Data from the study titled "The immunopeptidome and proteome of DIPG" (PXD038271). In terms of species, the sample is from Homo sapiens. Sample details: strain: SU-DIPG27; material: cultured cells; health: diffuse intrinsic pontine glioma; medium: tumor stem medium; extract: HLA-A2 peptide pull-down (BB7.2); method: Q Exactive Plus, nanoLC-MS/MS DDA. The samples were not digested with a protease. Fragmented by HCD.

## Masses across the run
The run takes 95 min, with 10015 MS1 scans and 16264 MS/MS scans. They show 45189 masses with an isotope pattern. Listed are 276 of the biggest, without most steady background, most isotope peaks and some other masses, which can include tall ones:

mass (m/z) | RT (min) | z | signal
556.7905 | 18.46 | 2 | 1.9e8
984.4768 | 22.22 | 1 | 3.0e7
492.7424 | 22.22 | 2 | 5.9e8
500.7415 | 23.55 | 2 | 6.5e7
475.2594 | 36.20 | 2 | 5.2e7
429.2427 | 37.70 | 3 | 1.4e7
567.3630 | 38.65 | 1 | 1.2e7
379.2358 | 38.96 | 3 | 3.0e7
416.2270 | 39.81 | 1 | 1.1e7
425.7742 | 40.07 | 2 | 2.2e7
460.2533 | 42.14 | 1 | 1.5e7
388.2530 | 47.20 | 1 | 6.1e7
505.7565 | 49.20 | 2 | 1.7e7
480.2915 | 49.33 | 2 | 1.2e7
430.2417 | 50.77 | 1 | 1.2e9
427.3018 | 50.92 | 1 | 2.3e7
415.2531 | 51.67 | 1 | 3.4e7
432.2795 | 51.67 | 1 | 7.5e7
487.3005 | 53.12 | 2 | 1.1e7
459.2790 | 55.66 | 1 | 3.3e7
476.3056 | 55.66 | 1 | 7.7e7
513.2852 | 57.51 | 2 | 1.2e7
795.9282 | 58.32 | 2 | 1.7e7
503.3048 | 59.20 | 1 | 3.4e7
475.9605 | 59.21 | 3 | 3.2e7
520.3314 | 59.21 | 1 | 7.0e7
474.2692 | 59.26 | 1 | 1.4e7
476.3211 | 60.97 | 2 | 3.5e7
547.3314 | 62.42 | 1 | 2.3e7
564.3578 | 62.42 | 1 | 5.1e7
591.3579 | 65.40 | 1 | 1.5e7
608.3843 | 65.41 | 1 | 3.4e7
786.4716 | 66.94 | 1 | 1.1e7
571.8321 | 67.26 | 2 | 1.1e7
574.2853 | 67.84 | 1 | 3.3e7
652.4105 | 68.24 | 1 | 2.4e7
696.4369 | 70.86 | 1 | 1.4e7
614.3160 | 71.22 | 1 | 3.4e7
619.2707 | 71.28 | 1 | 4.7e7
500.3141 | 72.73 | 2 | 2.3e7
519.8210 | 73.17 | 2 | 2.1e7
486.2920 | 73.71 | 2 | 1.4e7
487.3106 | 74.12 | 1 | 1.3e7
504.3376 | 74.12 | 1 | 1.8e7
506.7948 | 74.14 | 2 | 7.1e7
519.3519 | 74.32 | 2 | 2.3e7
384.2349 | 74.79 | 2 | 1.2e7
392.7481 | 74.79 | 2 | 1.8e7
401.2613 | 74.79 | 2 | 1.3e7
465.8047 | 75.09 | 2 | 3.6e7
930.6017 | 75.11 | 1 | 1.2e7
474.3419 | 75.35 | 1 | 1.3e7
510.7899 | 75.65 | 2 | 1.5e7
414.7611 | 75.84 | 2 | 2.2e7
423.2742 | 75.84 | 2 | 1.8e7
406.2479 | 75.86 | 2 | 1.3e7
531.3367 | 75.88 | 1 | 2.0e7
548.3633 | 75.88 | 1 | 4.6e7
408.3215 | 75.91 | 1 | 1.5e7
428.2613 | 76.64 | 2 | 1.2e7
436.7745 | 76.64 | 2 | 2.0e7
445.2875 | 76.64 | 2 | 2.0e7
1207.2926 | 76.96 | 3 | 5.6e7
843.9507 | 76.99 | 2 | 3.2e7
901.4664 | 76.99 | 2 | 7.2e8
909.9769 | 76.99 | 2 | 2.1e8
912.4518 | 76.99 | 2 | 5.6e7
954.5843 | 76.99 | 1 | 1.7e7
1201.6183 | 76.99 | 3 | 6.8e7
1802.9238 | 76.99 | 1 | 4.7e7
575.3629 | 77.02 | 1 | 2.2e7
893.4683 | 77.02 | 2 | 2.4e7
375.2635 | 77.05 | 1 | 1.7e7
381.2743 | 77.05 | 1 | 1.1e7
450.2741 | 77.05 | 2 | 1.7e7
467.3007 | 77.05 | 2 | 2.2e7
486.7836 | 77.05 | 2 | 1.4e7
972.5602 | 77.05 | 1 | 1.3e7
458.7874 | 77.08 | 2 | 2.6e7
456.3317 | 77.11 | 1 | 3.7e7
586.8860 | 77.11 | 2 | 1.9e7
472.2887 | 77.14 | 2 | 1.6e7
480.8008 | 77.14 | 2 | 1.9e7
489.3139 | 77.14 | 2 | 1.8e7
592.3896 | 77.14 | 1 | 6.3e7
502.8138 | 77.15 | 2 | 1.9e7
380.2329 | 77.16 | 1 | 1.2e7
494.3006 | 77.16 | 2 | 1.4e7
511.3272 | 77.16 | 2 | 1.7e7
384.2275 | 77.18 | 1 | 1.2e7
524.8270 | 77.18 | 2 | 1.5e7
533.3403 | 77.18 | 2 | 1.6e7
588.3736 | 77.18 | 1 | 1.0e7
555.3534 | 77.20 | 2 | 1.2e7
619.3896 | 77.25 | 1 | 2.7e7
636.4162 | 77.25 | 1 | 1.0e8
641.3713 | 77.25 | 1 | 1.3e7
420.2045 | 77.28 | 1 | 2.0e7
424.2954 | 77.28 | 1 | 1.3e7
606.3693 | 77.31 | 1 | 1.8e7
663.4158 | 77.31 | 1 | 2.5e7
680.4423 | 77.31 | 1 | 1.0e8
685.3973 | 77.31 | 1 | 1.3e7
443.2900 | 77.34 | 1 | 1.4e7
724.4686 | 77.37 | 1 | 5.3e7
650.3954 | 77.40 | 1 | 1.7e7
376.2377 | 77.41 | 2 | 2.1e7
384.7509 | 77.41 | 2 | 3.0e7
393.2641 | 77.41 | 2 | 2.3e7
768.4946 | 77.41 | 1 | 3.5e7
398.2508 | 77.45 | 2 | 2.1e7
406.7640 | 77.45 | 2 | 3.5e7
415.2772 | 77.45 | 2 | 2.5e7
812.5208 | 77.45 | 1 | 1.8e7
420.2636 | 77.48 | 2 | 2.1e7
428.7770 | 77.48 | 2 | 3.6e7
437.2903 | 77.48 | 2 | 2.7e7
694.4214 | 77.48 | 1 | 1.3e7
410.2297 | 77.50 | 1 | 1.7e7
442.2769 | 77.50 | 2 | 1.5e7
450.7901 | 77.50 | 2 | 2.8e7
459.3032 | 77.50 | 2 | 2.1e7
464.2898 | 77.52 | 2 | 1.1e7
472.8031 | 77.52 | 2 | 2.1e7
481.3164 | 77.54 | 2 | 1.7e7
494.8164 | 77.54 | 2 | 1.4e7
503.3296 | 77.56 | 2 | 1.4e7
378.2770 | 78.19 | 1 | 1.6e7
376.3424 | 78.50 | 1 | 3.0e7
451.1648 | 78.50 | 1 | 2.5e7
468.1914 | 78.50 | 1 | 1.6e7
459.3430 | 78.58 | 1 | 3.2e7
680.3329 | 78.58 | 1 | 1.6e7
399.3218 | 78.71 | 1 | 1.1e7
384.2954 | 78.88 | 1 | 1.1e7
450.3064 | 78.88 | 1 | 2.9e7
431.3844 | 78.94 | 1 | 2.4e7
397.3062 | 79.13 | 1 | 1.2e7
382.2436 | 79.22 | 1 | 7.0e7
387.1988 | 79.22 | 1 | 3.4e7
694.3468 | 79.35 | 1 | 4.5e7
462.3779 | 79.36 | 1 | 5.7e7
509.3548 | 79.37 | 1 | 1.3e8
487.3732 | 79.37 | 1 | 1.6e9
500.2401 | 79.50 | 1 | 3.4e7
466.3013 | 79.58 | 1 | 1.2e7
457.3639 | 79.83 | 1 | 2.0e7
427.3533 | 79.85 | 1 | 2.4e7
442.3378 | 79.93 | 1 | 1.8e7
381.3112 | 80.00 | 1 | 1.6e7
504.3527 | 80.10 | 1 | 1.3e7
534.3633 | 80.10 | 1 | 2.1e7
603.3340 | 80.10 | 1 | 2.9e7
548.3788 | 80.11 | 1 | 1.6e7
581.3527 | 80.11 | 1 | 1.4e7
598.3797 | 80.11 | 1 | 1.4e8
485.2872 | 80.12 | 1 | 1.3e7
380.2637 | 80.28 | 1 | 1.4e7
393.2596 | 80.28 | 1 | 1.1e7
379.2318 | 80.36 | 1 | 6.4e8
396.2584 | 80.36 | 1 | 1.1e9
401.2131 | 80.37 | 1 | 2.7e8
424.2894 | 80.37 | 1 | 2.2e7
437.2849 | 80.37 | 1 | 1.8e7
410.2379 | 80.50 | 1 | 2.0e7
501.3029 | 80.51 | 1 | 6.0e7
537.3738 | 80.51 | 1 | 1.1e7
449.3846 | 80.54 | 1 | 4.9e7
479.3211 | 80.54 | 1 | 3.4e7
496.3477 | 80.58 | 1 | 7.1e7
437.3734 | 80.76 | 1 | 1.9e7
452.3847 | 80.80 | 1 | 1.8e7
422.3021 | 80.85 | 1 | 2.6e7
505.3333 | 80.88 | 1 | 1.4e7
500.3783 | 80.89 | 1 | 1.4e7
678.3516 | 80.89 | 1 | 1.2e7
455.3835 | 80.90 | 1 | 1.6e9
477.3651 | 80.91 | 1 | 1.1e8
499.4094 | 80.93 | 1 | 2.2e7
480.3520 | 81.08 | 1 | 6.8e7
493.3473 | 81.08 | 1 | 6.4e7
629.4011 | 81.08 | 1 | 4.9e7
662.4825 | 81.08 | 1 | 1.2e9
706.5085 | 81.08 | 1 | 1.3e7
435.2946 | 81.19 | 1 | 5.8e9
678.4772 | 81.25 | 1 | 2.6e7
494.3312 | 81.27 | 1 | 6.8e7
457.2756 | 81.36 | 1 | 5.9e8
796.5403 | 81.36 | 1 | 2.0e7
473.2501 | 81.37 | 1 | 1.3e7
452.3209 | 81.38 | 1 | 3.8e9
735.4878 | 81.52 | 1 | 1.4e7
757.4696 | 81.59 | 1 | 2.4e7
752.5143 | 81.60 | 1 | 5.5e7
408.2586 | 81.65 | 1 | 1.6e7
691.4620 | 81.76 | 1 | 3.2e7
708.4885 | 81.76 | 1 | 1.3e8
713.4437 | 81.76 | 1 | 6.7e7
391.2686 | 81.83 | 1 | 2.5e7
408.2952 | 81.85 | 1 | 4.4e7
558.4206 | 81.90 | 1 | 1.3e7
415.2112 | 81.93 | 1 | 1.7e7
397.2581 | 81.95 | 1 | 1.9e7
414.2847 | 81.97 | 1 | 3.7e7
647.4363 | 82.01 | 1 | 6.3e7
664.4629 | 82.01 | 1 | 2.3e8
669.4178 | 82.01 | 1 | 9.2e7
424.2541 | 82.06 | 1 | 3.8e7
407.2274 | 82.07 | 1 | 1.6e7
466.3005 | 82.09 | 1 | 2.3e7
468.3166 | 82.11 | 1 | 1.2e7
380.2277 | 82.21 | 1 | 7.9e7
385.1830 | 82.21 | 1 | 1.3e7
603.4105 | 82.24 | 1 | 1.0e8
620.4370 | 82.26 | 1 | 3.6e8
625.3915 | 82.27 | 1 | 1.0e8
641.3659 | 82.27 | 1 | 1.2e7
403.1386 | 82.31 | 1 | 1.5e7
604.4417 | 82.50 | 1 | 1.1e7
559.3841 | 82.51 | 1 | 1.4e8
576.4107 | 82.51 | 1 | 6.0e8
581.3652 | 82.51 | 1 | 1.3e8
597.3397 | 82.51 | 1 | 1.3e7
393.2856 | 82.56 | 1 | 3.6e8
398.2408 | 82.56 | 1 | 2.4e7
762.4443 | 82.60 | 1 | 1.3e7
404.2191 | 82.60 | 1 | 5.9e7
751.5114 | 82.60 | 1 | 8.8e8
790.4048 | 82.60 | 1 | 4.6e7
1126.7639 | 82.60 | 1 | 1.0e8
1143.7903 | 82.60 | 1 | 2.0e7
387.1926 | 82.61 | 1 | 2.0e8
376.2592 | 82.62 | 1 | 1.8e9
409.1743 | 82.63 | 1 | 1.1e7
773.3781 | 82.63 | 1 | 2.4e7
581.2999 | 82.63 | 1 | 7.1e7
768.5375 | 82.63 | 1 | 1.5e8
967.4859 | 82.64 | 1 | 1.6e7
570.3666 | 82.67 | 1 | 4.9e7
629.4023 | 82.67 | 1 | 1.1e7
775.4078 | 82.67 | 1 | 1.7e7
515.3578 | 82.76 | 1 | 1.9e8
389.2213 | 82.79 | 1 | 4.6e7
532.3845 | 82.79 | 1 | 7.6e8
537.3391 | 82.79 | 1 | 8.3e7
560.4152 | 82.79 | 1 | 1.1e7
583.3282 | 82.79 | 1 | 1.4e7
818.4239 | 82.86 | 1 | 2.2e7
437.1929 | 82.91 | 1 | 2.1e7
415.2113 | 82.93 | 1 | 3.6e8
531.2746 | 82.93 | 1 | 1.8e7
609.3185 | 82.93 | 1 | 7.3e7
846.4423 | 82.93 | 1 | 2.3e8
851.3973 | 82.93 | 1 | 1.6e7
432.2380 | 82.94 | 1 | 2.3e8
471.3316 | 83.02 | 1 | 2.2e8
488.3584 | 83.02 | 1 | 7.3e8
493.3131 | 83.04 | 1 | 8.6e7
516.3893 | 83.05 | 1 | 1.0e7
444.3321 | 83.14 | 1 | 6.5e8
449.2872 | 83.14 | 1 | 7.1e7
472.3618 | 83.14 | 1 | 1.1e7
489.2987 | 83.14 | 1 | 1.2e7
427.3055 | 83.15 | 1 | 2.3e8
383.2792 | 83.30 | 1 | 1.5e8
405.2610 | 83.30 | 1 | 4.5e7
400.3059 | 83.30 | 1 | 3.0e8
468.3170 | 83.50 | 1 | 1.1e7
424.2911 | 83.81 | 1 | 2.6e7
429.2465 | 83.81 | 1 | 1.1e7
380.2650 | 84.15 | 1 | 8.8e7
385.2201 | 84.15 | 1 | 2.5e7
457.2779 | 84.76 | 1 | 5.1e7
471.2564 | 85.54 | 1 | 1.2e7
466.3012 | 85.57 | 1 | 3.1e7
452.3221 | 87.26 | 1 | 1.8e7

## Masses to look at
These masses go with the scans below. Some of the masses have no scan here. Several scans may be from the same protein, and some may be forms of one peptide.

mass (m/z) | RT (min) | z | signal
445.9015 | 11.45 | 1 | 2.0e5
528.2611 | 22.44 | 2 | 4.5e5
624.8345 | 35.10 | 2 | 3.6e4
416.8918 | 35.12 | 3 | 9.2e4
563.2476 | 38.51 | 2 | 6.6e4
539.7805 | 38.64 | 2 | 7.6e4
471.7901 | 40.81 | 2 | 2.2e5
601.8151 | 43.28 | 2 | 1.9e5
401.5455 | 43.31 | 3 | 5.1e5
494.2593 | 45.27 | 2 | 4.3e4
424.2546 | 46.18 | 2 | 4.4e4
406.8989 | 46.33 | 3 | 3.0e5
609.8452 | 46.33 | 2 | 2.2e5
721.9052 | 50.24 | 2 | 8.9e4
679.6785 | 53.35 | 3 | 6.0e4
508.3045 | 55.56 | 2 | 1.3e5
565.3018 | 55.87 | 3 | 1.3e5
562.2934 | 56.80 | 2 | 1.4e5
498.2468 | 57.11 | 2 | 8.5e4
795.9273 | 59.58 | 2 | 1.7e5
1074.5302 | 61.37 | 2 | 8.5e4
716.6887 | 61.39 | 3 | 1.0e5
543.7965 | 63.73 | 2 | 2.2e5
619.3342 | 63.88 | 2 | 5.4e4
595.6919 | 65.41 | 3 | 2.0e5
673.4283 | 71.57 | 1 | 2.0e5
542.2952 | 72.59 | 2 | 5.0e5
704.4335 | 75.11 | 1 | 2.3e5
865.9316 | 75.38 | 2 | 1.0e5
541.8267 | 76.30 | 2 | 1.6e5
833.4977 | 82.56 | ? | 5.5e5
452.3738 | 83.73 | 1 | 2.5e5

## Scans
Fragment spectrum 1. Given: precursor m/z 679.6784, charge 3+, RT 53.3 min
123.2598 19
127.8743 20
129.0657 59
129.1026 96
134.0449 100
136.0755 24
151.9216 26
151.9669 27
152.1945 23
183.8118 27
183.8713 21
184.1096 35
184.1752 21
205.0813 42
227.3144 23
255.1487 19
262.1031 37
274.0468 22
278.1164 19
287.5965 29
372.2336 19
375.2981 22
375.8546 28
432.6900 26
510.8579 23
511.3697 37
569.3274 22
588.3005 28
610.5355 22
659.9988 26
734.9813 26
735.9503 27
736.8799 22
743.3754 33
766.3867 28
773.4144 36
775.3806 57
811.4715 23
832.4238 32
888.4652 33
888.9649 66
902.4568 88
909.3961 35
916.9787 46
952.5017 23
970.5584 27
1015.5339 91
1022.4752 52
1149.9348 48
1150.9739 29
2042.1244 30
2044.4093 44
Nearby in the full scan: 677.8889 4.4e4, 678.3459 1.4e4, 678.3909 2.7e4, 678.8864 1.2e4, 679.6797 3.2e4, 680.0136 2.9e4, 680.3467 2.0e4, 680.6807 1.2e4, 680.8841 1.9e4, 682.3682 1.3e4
Suggested sequence: KTGTAEM(ox)SSILEERILGAD (prob. 99%)
Peak annotations:
134.0449  y(1)
205.0813  y(2)
262.1031  y(3)
773.4144  y(7)
902.4568  y(8)
1015.5339  y(9)
588.3005  b(6)
909.3961  b(9)
1022.4752  b(10)
775.3806  b(14)(2+)
888.4652  b(16)(2+)
916.9787  b(17)(2+)
952.5017  b(18)(2+)
888.9649  b(16)(2+) 13C

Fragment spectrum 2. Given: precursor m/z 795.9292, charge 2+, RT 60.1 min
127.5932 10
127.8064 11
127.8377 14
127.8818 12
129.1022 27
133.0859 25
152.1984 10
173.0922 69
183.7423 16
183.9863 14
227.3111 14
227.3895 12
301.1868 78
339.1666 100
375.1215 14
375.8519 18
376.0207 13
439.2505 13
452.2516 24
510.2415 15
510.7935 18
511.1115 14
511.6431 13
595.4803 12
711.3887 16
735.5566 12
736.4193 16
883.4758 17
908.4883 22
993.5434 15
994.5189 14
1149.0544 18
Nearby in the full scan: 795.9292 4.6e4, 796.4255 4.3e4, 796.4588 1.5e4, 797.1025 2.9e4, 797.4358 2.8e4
Suggested sequence: no peptide assigned

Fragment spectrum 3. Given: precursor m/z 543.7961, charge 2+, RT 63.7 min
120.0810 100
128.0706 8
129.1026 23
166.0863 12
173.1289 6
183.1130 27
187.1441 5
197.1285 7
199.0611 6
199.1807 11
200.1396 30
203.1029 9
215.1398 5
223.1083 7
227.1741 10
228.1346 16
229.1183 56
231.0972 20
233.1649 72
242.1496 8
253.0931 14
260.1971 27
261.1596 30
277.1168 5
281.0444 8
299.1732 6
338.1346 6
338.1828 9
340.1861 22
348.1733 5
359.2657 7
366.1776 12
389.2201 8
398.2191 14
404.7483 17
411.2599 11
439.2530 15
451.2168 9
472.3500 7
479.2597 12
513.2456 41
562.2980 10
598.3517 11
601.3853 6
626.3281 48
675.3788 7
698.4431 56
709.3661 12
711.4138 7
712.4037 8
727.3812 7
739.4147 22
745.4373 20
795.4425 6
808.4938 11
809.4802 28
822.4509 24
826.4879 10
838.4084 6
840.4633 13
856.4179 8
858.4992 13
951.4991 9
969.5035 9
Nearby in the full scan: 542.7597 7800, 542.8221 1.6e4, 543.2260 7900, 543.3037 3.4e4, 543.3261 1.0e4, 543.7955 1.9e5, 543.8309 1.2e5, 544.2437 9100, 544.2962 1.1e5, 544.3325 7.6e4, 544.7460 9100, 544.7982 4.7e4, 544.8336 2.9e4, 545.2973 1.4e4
Suggested sequence: FIHDILTEV (prob. 99%)
Peak annotations:
348.1733  y(3)
261.1596  b(2)
398.2191  b(3)
513.2456  b(4)
626.3281  b(5)
739.4147  b(6)
840.4633  b(7)
969.5035  b(8)
229.1183  y(2)-H2O
822.4509  b(7)-H2O
951.4991  b(8)-H2O
233.1649  a(2)
711.4138  a(6)
187.1441  internal LT-CO
197.1285  internal LT-H2O
199.1807  internal IL-CO
203.1029  internal TE-CO
215.1398  internal LT
227.1741  internal IL
231.0972  internal TE
253.0931  internal HD
366.1776  internal IHD
479.2597  internal IHDI
120.0810  Imm-F

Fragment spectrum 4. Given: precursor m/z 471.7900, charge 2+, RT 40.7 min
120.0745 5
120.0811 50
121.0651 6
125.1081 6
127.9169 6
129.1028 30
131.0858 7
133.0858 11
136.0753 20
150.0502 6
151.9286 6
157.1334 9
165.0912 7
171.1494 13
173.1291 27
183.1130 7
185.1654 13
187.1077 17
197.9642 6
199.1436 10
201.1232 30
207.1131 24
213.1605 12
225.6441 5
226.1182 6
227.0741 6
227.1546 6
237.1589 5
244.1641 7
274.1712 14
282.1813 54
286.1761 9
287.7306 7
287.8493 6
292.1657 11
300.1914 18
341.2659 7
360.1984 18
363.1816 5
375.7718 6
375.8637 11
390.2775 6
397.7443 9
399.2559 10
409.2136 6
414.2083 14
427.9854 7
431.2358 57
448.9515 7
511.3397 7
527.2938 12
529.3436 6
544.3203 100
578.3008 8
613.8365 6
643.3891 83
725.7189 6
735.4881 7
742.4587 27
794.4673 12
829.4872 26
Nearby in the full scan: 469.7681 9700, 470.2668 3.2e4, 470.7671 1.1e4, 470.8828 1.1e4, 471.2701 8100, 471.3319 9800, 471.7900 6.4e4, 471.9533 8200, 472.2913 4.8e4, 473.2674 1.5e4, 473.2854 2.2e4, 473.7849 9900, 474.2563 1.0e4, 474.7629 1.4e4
Suggested sequence: LSVVIAARN (prob. 99%)
Peak annotations:
360.1984  y(3)
431.2358  y(4)
544.3203  y(5)
643.3891  y(6)
742.4587  y(7)
829.4872  y(8)
201.1232  b(2)
300.1914  b(3)
399.2559  b(4)
414.2083  y(4)-NH3
527.2938  y(5)-NH3
183.1130  b(2)-H2O
282.1813  b(3)-H2O
173.1291  a(2)
171.1494  internal VV-CO
185.1654  internal VI-CO
187.1077  internal SV
199.1436  internal VV
213.1605  internal VI
286.1761  internal SVV

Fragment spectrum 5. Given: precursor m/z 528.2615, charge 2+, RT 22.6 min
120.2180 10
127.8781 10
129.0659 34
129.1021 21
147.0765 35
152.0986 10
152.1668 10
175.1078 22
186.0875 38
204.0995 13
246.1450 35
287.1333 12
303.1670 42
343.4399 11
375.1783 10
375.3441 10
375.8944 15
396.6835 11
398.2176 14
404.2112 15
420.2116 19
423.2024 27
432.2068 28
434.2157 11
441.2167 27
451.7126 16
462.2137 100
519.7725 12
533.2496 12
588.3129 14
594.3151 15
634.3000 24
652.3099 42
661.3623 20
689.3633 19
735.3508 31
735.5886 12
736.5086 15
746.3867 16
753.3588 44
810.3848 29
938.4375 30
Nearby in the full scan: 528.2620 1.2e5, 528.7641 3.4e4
Suggested sequence: (pyro)-QPTGRETGVQ (prob. 99%)
Peak annotations:
147.0765  y(1)
246.1450  y(2)
303.1670  y(3)
404.2112  y(4)
533.2496  y(5)
689.3633  y(6)
746.3867  y(7)
652.3099  b(6)
753.3588  b(7)
810.3848  b(8)
129.0659  y(1)-H2O
634.3000  b(6)-H2O
735.3508  b(7)-H2O
396.6835  b(8)-H2O(2+)

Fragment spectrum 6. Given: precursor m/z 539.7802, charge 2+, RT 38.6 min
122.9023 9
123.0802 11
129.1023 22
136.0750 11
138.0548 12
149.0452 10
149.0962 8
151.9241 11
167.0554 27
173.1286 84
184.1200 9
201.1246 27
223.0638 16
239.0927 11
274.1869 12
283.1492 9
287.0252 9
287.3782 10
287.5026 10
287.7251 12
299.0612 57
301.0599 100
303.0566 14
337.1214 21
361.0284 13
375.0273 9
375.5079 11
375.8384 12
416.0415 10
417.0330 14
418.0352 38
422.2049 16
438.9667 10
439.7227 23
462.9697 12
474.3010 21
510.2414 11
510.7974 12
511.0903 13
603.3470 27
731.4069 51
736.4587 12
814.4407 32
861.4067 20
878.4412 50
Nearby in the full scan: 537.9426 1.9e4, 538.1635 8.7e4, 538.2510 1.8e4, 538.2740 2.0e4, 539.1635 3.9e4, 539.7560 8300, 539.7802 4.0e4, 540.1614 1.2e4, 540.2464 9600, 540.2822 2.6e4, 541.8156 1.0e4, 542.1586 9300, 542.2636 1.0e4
Suggested sequence: SIM(ox)QESIRV (prob. 99%)
Peak annotations:
274.1869  y(2)
474.3010  y(4)
603.3470  y(5)
731.4069  y(6)
878.4412  y(7)
439.7227  y(7)(2+)
201.1246  b(2)
814.4407  y(7)-CH4SO
861.4067  y(7)-NH3
173.1286  a(2)

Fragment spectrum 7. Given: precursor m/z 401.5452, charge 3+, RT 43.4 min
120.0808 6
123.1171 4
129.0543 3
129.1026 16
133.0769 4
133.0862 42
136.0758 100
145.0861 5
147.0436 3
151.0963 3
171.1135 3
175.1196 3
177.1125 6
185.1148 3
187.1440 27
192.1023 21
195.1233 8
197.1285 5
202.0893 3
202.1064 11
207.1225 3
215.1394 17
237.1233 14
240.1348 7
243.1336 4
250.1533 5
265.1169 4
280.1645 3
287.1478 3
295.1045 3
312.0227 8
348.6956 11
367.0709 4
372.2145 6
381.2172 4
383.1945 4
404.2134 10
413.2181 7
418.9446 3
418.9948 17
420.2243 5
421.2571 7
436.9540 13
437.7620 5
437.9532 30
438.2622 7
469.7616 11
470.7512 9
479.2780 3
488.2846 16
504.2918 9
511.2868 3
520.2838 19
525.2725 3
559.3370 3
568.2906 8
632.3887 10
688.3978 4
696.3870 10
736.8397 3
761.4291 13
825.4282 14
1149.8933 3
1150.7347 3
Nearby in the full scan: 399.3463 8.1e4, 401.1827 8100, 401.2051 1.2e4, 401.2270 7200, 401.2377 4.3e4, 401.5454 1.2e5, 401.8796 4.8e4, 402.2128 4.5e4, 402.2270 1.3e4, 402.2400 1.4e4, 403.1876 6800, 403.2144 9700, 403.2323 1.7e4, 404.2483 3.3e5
Suggested sequence: YTLEKM(ox)FRV (prob. 99%)
Peak annotations:
421.2571  y(3)
568.2906  y(4)
696.3870  y(5)
348.6956  y(5)(2+)
825.4282  y(6)
413.2181  y(6)(2+)
469.7616  y(7)(2+)
520.2838  y(8)(2+)
265.1169  b(2)
504.2918  y(4)-CH4SO
632.3887  y(5)-CH4SO
761.4291  y(6)-CH4SO
381.2172  y(6)-CH4SO(2+)
404.2134  y(6)-H2O(2+)
437.7620  y(7)-CH4SO(2+)
488.2846  y(8)-CH4SO(2+)
237.1233  a(2)
120.0808  Imm-F
136.0758  Imm-Y

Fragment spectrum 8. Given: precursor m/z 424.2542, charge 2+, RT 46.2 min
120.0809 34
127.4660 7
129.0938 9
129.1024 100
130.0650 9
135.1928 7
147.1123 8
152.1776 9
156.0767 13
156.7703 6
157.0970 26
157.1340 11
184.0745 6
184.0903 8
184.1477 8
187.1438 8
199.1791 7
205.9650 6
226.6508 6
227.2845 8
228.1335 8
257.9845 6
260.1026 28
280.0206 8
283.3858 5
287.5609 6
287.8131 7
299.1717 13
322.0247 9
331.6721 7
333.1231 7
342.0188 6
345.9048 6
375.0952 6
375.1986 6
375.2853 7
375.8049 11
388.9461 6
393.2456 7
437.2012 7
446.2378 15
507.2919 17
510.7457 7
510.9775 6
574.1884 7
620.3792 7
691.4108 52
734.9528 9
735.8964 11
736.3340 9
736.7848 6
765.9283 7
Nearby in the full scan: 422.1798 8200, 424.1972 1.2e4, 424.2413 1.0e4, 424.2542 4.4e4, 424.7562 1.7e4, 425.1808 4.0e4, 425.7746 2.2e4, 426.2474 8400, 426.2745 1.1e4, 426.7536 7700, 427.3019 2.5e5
Suggested sequence: GVAINFVK (prob. 90%)
Peak annotations:
147.1123  y(1)
393.2456  y(3)
507.2919  y(4)
620.3792  y(5)
691.4108  y(6)
157.0970  b(2)
228.1335  b(3)
129.1024  a(2)
299.1717  internal AIN
375.1986  internal INF
446.2378  internal AINF
120.0809  Imm-F

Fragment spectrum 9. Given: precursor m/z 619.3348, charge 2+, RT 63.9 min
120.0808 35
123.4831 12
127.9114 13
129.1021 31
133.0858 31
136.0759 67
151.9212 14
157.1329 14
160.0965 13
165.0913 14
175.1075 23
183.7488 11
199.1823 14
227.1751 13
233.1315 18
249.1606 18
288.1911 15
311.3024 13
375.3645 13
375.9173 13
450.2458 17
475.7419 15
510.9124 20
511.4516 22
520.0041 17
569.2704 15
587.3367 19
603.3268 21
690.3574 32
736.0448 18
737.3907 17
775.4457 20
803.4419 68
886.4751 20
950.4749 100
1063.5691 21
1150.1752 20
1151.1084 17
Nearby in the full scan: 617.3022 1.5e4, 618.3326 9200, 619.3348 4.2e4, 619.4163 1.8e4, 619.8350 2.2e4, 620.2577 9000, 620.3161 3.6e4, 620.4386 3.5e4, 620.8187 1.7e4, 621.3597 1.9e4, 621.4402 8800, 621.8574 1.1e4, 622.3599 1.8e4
Suggested sequence: RIFGESIM(ox)IGV (prob. 99%)
Peak annotations:
175.1075  y(2)
288.1911  y(3)
603.3268  b(5)
690.3574  b(6)
803.4419  b(7)
950.4749  b(8)
475.7419  b(8)(2+)
1063.5691  b(9)
886.4751  b(8)-CH4SO
775.4457  a(7)
587.3367  prec-CH4SO(2+)
120.0808  Imm-F

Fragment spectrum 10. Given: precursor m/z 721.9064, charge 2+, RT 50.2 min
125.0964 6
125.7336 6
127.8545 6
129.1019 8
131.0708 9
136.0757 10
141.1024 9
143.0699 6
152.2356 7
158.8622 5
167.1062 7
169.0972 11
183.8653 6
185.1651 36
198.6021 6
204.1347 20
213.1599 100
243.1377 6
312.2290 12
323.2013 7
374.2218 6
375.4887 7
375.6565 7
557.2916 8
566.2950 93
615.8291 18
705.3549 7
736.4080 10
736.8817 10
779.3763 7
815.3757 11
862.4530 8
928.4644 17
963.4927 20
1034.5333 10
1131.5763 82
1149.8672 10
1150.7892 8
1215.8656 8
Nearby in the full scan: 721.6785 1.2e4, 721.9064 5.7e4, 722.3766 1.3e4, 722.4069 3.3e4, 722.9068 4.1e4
Suggested sequence: LVVPATQCGSLIGKG (prob. 90%)
Peak annotations:
204.1347  y(2)
862.4530  y(9)
963.4927  y(10)
1034.5333  y(11)
1131.5763  y(12)
566.2950  y(12)(2+)
615.8291  y(13)(2+)
213.1599  b(2)
312.2290  b(3)
557.2916  y(12)-H2O(2+)
185.1651  a(2)
141.1024  internal PA-CO
169.0972  internal PA

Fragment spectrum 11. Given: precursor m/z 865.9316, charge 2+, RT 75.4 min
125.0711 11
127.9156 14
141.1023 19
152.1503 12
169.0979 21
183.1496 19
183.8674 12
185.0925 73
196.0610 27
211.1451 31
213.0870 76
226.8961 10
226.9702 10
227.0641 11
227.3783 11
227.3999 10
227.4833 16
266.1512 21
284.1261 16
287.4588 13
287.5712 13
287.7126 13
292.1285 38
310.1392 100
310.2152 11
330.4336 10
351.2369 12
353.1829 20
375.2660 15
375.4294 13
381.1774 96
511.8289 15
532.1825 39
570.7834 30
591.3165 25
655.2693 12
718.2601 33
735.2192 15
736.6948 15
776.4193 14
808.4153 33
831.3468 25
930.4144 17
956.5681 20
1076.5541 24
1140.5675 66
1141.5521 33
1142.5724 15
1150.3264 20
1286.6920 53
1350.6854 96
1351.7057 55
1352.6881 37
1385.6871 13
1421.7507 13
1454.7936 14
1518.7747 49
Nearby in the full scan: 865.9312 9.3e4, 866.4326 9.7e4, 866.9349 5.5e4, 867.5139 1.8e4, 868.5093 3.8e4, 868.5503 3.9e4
Suggested sequence: DPPAPLPLVIWHGM(ox)GD (prob. 99%)
Peak annotations:
532.1825  y(5)
718.2601  y(6)
831.3468  y(7)
930.4144  y(8)
1140.5675  y(10)
570.7834  y(10)(2+)
1350.6854  y(12)
1518.7747  y(14)
808.4153  y(15)(2+)
213.0870  b(2)
310.1392  b(3)
381.1774  b(4)
591.3165  b(6)
1076.5541  y(10)-CH4SO
1286.6920  y(12)-CH4SO
776.4193  y(15)-CH4SO(2+)
292.1285  b(3)-H2O
185.0925  a(2)
353.1829  a(4)
141.1023  internal PA-CO
169.0979  internal PA
183.1496  internal PL-CO
211.1451  internal PL
266.1512  internal PPA
310.2152  internal PLV

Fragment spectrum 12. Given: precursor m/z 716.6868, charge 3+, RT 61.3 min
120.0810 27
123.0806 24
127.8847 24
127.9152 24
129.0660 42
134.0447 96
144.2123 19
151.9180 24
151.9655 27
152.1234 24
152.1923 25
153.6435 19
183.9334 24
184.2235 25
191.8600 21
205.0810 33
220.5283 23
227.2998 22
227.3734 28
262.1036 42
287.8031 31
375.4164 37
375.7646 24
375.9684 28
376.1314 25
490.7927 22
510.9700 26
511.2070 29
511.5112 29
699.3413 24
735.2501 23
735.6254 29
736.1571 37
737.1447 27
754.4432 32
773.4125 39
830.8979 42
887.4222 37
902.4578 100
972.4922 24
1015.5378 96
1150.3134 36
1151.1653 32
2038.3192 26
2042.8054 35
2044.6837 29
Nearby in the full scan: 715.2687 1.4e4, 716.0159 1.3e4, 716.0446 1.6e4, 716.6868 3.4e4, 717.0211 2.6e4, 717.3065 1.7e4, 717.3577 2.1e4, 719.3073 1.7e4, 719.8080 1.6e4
Against scan 1, this peptide measures about 111.03 Da heavier. The peaks in common include scan 1's y(1), y(2), y(3), y(7), y(8) and y(9). Moved by the same mass, divided by the ion's charge: that scan's b(6) to 699.3413 (b(7) here), b(14)(2+) to 830.8979 (b(15)(2+) here), b(17)(2+) to 972.4922 (b(18)(2+) here).
Suggested sequence: (pyro)-QKTGTAEM(ox)SSILEERILGAD (prob. 90%)
Peak annotations:
134.0447  y(1)
205.0810  y(2)
262.1036  y(3)
773.4125  y(7)
902.4578  y(8)
1015.5378  y(9)
699.3413  b(7)
830.8979  b(15)(2+)
887.4222  b(16)(2+)
972.4922  b(18)(2+)

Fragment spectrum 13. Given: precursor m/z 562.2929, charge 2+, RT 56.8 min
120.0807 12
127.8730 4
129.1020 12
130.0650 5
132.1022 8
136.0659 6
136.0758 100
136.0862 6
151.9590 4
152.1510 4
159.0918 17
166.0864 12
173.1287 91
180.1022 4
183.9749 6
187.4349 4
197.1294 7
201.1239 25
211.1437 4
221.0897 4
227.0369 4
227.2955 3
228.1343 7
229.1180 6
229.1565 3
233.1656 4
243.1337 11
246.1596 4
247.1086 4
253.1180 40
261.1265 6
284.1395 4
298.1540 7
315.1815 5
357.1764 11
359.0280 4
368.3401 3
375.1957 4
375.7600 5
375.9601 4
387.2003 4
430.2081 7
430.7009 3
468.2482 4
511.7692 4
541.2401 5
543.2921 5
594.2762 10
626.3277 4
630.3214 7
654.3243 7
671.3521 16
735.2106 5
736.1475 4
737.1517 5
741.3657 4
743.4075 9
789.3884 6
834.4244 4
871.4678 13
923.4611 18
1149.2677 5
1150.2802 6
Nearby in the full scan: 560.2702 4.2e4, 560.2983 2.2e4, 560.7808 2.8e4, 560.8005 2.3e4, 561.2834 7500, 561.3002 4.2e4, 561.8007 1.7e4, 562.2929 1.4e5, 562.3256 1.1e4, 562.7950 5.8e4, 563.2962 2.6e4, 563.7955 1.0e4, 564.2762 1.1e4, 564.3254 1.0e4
Suggested sequence: SIWKDIQYA (prob. 95%)
Peak annotations:
253.1180  y(2)
923.4611  y(7)
201.1239  b(2)
387.2003  b(3)
630.3214  b(5)
743.4075  b(6)
871.4678  b(7)
173.1287  a(2)
229.1180  internal DI
315.1815  internal WK
357.1764  internal DIQ
430.2081  internal WKD
543.2921  internal IWKD
136.0758  Imm-Y
159.0918  Imm-W

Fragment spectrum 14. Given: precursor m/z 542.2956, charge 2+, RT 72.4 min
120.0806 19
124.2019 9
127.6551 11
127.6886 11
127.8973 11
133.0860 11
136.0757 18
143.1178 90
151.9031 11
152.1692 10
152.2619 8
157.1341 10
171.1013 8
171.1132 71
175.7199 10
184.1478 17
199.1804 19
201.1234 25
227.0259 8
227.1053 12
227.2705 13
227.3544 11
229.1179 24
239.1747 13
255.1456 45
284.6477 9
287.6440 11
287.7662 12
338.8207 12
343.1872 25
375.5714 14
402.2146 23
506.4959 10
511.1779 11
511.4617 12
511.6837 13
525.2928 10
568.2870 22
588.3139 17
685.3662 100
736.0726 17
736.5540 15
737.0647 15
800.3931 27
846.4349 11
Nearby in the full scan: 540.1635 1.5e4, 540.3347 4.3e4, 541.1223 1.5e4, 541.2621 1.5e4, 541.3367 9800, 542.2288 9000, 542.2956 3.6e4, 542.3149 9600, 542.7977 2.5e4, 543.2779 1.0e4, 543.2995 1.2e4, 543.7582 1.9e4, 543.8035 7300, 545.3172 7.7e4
Suggested sequence: GLLDPSVFHV (prob. 99%)
Peak annotations:
255.1456  y(2)
402.2146  y(3)
588.3139  y(5)
685.3662  y(6)
343.1872  y(6)(2+)
800.3931  y(7)
171.1132  b(2)
143.1178  a(2)
201.1234  internal LD-CO
229.1179  internal LD
568.2870  internal PSVFH
120.0806  Imm-F

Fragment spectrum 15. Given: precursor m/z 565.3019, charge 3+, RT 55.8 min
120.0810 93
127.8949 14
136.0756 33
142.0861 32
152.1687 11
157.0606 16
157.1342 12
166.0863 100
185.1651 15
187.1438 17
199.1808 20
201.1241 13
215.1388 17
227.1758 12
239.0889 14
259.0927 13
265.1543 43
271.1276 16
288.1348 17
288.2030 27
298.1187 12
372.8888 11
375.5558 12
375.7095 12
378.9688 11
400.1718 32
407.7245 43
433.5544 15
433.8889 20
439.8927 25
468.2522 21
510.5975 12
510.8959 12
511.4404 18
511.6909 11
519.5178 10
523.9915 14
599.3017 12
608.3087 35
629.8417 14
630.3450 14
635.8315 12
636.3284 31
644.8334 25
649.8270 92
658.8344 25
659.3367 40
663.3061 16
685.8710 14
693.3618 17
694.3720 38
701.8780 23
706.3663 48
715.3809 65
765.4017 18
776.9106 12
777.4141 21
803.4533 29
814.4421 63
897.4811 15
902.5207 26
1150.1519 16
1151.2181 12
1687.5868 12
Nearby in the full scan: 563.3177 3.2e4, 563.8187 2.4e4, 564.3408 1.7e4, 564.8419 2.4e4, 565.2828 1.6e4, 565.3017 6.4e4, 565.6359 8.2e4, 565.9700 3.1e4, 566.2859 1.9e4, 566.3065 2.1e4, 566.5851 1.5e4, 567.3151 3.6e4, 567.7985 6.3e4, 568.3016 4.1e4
Suggested sequence: (ac)-VEEVQKHSVHTLVF (prob. 99%)
Peak annotations:
166.0863  y(1)
265.1543  y(2)
776.9106  y(13)(2+)
142.0861  b(1)
271.1276  b(2)
400.1718  b(3)
608.3087  b(10)(2+)
658.8344  b(11)(2+)
715.3809  b(12)(2+)
599.3017  b(10)-H2O(2+)
649.8270  b(11)-H2O(2+)
706.3663  b(12)-H2O(2+)
120.0810  Imm-F
777.4141  y(13)(2+) 13C

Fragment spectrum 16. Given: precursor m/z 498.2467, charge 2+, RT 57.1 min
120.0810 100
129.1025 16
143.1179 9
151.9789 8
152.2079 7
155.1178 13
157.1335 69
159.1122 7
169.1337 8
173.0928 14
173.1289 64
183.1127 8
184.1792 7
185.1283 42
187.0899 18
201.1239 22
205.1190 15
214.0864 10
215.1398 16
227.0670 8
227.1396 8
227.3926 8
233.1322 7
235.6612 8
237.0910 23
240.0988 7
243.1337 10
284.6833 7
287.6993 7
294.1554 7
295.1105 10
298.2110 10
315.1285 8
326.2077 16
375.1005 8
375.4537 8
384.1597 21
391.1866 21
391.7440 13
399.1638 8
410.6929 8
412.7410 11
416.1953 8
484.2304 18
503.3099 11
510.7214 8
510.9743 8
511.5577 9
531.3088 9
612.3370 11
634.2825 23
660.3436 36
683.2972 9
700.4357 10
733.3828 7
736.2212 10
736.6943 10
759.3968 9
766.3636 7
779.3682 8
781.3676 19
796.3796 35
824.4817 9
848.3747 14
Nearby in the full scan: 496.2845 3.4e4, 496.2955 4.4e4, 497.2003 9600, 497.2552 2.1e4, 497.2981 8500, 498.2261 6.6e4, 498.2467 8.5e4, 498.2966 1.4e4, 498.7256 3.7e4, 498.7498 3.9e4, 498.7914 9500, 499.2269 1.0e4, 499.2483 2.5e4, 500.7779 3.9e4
Suggested sequence: ALIEGQFM(ox)A (prob. 95%)
Peak annotations:
237.0910  y(2)
384.1597  y(3)
185.1283  b(2)
298.2110  b(3)
612.3370  b(6)
759.3968  b(7)
173.0928  y(2)-CH4SO
634.2825  y(6)-CH4SO
157.1335  a(2)
315.1285  internal EGQ
120.0810  Imm-F

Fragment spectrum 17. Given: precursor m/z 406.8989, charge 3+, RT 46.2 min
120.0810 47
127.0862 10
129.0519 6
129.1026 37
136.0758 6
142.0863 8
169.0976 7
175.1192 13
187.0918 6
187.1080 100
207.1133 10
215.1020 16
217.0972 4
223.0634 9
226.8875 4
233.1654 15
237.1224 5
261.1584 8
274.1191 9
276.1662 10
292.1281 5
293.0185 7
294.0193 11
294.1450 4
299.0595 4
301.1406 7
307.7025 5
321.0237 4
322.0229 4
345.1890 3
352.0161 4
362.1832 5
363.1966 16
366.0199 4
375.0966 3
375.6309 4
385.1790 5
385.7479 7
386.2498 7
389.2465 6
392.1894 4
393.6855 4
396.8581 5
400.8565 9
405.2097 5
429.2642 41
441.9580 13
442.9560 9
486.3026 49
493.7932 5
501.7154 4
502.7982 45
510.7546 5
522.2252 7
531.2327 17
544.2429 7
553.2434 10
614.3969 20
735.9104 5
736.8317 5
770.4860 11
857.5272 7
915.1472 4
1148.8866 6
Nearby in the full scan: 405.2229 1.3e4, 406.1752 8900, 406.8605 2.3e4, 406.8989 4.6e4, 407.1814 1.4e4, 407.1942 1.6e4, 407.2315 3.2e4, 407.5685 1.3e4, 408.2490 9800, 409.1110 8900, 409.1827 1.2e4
Suggested sequence: DVFSGVKPLTR (prob. 99%)
Peak annotations:
175.1192  y(1)
276.1662  y(2)
389.2465  y(3)
486.3026  y(4)
614.3969  y(5)
307.7025  y(5)(2+)
770.4860  y(7)
385.7479  y(7)(2+)
857.5272  y(8)
429.2642  y(8)(2+)
502.7982  y(9)(2+)
215.1020  b(2)
493.7932  y(9)-H2O(2+)
187.1080  a(2)
274.1191  internal FSG-H2O
292.1281  internal FSG
120.0810  Imm-F
386.2498  y(7)(2+) 13C

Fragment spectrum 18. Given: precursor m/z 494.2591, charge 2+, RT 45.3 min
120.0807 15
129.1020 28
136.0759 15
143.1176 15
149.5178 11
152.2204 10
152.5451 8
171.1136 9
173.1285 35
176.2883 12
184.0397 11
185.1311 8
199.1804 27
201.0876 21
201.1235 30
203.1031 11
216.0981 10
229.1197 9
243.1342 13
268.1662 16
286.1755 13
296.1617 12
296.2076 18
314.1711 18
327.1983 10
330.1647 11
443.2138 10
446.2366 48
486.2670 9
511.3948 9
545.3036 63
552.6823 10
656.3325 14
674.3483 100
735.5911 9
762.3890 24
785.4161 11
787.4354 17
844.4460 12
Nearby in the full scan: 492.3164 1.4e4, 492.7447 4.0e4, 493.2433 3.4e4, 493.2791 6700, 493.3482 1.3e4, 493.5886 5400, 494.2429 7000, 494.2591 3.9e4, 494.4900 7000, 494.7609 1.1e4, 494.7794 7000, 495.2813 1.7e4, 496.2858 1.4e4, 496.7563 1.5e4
Suggested sequence: (ac)-ASLEVSRSP (prob. 99%)
Peak annotations:
203.1031  y(2)
446.2366  y(4)
545.3036  y(5)
674.3483  y(6)
787.4354  y(7)
201.0876  b(2)
314.1711  b(3)
443.2138  b(4)
785.4161  b(7)
656.3325  y(6)-H2O
296.1617  b(3)-H2O
286.1755  a(3)
173.1285  internal SL-CO
201.1235  internal SL
229.1197  internal EV
243.1342  internal LE
330.1647  internal SLE

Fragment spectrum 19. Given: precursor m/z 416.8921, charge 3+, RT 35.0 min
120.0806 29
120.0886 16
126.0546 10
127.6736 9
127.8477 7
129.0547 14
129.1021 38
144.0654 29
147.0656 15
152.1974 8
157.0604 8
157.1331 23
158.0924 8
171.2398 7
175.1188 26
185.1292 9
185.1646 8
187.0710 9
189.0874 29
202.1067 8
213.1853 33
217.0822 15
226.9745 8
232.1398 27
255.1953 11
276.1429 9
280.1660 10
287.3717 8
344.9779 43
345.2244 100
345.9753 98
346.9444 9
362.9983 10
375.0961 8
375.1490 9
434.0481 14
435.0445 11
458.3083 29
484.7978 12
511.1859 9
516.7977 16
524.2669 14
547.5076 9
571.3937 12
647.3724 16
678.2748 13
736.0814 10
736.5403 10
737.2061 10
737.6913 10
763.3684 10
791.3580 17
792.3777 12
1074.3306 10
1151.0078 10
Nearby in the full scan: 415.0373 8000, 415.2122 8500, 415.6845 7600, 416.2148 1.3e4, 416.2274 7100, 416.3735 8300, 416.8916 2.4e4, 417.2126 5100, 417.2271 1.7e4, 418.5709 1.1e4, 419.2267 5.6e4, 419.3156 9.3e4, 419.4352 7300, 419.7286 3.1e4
Suggested sequence: DTGEKM(ox)ILIGR (prob. 99%)
Peak annotations:
175.1188  y(1)
232.1398  y(2)
345.2244  y(3)
458.3083  y(4)
571.3937  y(5)
516.7977  y(9)(2+)
217.0822  b(2)
678.2748  b(6)
791.3580  b(7)
158.0924  y(1)-NH3
484.7978  y(9)-CH4SO(2+)
189.0874  a(2)
763.3684  a(7)

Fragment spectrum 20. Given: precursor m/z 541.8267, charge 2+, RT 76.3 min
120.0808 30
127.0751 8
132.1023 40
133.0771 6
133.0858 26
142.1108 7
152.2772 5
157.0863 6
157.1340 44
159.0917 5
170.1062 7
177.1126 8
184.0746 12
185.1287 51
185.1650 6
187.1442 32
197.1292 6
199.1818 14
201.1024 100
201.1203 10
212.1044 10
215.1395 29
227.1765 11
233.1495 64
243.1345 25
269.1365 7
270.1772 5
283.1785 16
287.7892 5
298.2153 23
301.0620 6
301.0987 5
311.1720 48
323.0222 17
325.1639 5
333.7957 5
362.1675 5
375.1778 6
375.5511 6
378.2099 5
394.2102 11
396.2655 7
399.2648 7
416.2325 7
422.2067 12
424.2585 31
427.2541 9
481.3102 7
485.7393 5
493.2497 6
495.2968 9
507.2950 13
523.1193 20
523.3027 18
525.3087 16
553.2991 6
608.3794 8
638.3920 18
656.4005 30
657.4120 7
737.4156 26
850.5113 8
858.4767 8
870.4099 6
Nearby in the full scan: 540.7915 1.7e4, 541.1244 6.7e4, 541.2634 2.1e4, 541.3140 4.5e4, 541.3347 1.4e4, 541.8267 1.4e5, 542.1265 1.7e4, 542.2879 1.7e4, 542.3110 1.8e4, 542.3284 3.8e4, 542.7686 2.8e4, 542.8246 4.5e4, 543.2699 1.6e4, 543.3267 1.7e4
Suggested sequence: ALLEPGGVLTI (prob. 99%)
Peak annotations:
132.1023  y(1)
233.1495  y(2)
656.4005  y(7)
185.1287  b(2)
298.2153  b(3)
427.2541  b(4)
737.4156  b(8)
850.5113  b(9)
215.1395  y(2)-H2O
638.3920  y(7)-H2O
157.1340  a(2)
212.1044  internal PGG
311.1720  internal PGGV
424.2585  internal PGGVL

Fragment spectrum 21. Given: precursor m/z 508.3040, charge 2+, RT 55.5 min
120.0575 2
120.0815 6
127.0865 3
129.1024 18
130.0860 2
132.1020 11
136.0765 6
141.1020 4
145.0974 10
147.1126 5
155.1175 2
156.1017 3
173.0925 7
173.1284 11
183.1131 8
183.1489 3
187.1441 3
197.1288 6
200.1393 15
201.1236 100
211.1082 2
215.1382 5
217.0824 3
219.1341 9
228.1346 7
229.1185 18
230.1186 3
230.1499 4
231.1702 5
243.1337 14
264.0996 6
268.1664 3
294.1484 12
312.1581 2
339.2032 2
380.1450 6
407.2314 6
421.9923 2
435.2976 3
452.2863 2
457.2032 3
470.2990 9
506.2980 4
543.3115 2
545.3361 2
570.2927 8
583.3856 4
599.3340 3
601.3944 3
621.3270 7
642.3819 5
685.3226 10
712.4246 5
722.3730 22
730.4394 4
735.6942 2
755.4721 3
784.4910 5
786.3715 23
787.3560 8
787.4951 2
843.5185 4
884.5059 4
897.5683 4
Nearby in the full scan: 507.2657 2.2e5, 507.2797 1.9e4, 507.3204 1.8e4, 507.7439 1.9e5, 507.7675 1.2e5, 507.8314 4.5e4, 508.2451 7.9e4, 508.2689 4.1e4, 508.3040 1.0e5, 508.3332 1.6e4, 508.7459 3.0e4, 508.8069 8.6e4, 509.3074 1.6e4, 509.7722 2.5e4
Suggested sequence: ATLEKVIEI (prob. 99%)
Peak annotations:
132.1020  y(1)
601.3944  y(5)
730.4394  y(6)
843.5185  y(7)
173.0925  b(2)
543.3115  b(5)
642.3819  b(6)
755.4721  b(7)
884.5059  b(8)
243.1337  y(2)-H2O
583.3856  y(5)-H2O
712.4246  y(6)-H2O
268.1664  b(3)-H2O
145.0974  a(2)

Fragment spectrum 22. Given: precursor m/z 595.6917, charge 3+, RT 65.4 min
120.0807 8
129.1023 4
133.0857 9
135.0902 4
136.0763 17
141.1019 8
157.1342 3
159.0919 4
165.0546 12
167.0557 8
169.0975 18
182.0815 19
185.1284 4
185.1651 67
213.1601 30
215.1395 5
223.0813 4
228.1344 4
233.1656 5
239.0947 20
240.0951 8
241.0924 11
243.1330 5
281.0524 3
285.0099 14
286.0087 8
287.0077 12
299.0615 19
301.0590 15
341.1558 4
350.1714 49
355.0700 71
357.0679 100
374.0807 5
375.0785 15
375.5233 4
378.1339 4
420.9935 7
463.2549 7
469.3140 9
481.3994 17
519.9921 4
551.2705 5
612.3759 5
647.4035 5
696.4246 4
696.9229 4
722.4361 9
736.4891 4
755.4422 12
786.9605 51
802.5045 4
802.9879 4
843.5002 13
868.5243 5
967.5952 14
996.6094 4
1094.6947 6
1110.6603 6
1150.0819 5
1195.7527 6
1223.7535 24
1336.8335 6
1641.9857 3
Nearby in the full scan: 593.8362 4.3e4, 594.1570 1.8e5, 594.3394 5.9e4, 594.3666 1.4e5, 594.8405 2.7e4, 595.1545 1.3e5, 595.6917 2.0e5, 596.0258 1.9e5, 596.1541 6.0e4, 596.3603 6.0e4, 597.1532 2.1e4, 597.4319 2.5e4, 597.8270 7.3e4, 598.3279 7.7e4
Suggested sequence: VLESVARIVKVQLPAY (prob. 98%)
Peak annotations:
182.0815  y(1)
350.1714  y(3)
463.2549  y(4)
722.4361  y(13)(2+)
786.9605  y(14)(2+)
843.5002  y(15)(2+)
213.1601  b(2)
755.4422  b(7)
868.5243  b(8)
967.5952  b(9)
802.5045  b(15)(2+)
185.1651  a(2)
469.3140  internal KVQL
136.0763  Imm-Y

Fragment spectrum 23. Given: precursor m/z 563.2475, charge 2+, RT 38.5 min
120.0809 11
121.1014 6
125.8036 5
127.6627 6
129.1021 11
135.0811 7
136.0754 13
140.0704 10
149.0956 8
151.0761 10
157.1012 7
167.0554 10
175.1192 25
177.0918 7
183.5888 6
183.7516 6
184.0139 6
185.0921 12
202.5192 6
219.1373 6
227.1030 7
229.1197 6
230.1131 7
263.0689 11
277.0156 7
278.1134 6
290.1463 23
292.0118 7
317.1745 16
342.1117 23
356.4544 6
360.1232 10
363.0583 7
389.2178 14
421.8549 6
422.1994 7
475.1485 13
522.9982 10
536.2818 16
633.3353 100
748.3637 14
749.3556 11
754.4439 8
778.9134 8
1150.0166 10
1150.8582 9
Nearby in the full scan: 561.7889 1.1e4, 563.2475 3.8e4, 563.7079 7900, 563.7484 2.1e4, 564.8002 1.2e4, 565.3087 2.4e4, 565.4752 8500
Suggested sequence: ETM(ox)DPFVDR (prob. 99%)
Peak annotations:
175.1192  y(1)
290.1463  y(2)
389.2178  y(3)
536.2818  y(4)
633.3353  y(5)
317.1745  y(5)(2+)
748.3637  y(6)
360.1232  b(3)-H2O
475.1485  b(4)-H2O
263.0689  internal M(ox)D
120.0809  Imm-F

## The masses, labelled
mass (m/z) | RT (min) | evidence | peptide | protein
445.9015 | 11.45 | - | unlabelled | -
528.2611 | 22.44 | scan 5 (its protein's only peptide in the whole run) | (pyro)-QPTGRETGVQ | CARS2 (rests on one peptide)
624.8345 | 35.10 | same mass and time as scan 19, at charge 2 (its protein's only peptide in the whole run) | DTGEKM(ox)ILIGR | SFXN1 (rests on one peptide)
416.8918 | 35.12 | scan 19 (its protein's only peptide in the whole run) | DTGEKM(ox)ILIGR | SFXN1 (rests on one peptide)
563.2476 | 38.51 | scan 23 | ETM(ox)DPFVDR | NUP188
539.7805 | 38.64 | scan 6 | SIM(ox)QESIRV | WASHC5
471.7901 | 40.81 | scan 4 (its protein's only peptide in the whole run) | LSVVIAARN | FKBP8 (rests on one peptide)
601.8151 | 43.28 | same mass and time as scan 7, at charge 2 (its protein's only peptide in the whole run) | YTLEKM(ox)FRV | TRO (rests on one peptide)
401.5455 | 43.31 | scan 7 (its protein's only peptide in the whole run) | YTLEKM(ox)FRV | TRO (rests on one peptide)
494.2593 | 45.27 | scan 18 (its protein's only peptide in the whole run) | (ac)-ASLEVSRSP | DPM1 (rests on one peptide)
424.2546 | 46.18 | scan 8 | GVAINFVK | EIF4A3
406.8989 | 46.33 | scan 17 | DVFSGVKPLTR | WASHC5
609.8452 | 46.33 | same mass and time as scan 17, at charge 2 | DVFSGVKPLTR | WASHC5
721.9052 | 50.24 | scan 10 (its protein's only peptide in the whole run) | LVVPATQCGSLIGKG | PCBP1 (rests on one peptide)
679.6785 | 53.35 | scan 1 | KTGTAEM(ox)SSILEERILGAD | ATP5F1A
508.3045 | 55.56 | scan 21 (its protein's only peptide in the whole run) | ATLEKVIEI | HDAC5 (rests on one peptide)
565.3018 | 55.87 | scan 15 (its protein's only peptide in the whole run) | (ac)-VEEVQKHSVHTLVF | PLRG1 (rests on one peptide)
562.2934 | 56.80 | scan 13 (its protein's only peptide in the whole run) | SIWKDIQYA | SYT6 (rests on one peptide)
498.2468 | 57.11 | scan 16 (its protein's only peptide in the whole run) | ALIEGQFM(ox)A | XYLB (rests on one peptide)
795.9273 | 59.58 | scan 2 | unlabelled | -
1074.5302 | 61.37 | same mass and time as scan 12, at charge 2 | (pyro)-QKTGTAEM(ox)SSILEERILGAD | ATP5F1A
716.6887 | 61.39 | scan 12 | (pyro)-QKTGTAEM(ox)SSILEERILGAD | ATP5F1A
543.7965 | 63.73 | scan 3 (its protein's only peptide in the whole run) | FIHDILTEV | ARFGEF3 (rests on one peptide)
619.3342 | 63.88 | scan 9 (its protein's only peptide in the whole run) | RIFGESIM(ox)IGV | NUP35 (rests on one peptide)
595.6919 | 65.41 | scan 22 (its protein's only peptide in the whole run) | VLESVARIVKVQLPAY | CISD2 (rests on one peptide)
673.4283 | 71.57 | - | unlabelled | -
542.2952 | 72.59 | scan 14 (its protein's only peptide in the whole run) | GLLDPSVFHV | NOC4L (rests on one peptide)
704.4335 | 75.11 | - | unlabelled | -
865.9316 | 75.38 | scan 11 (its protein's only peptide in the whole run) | DPPAPLPLVIWHGM(ox)GD | PPT1 (rests on one peptide)
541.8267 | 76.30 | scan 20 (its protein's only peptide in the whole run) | ALLEPGGVLTI | MDN1 (rests on one peptide)
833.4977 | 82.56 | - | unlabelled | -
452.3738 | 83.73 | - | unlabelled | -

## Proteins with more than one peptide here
- Scans 1 and 12: 2 peptides of ATP synthase F(1) complex subunit alpha, mitochondrial (ATP5F1A, P25705). These scans cover residues 44-63 of its 553 residues.
- Scans 6 and 17: 2 peptides of WASH complex subunit 5 (WASHC5, Q12768). These scans cover residues 455-465 and 566-574 of its 1159 residues.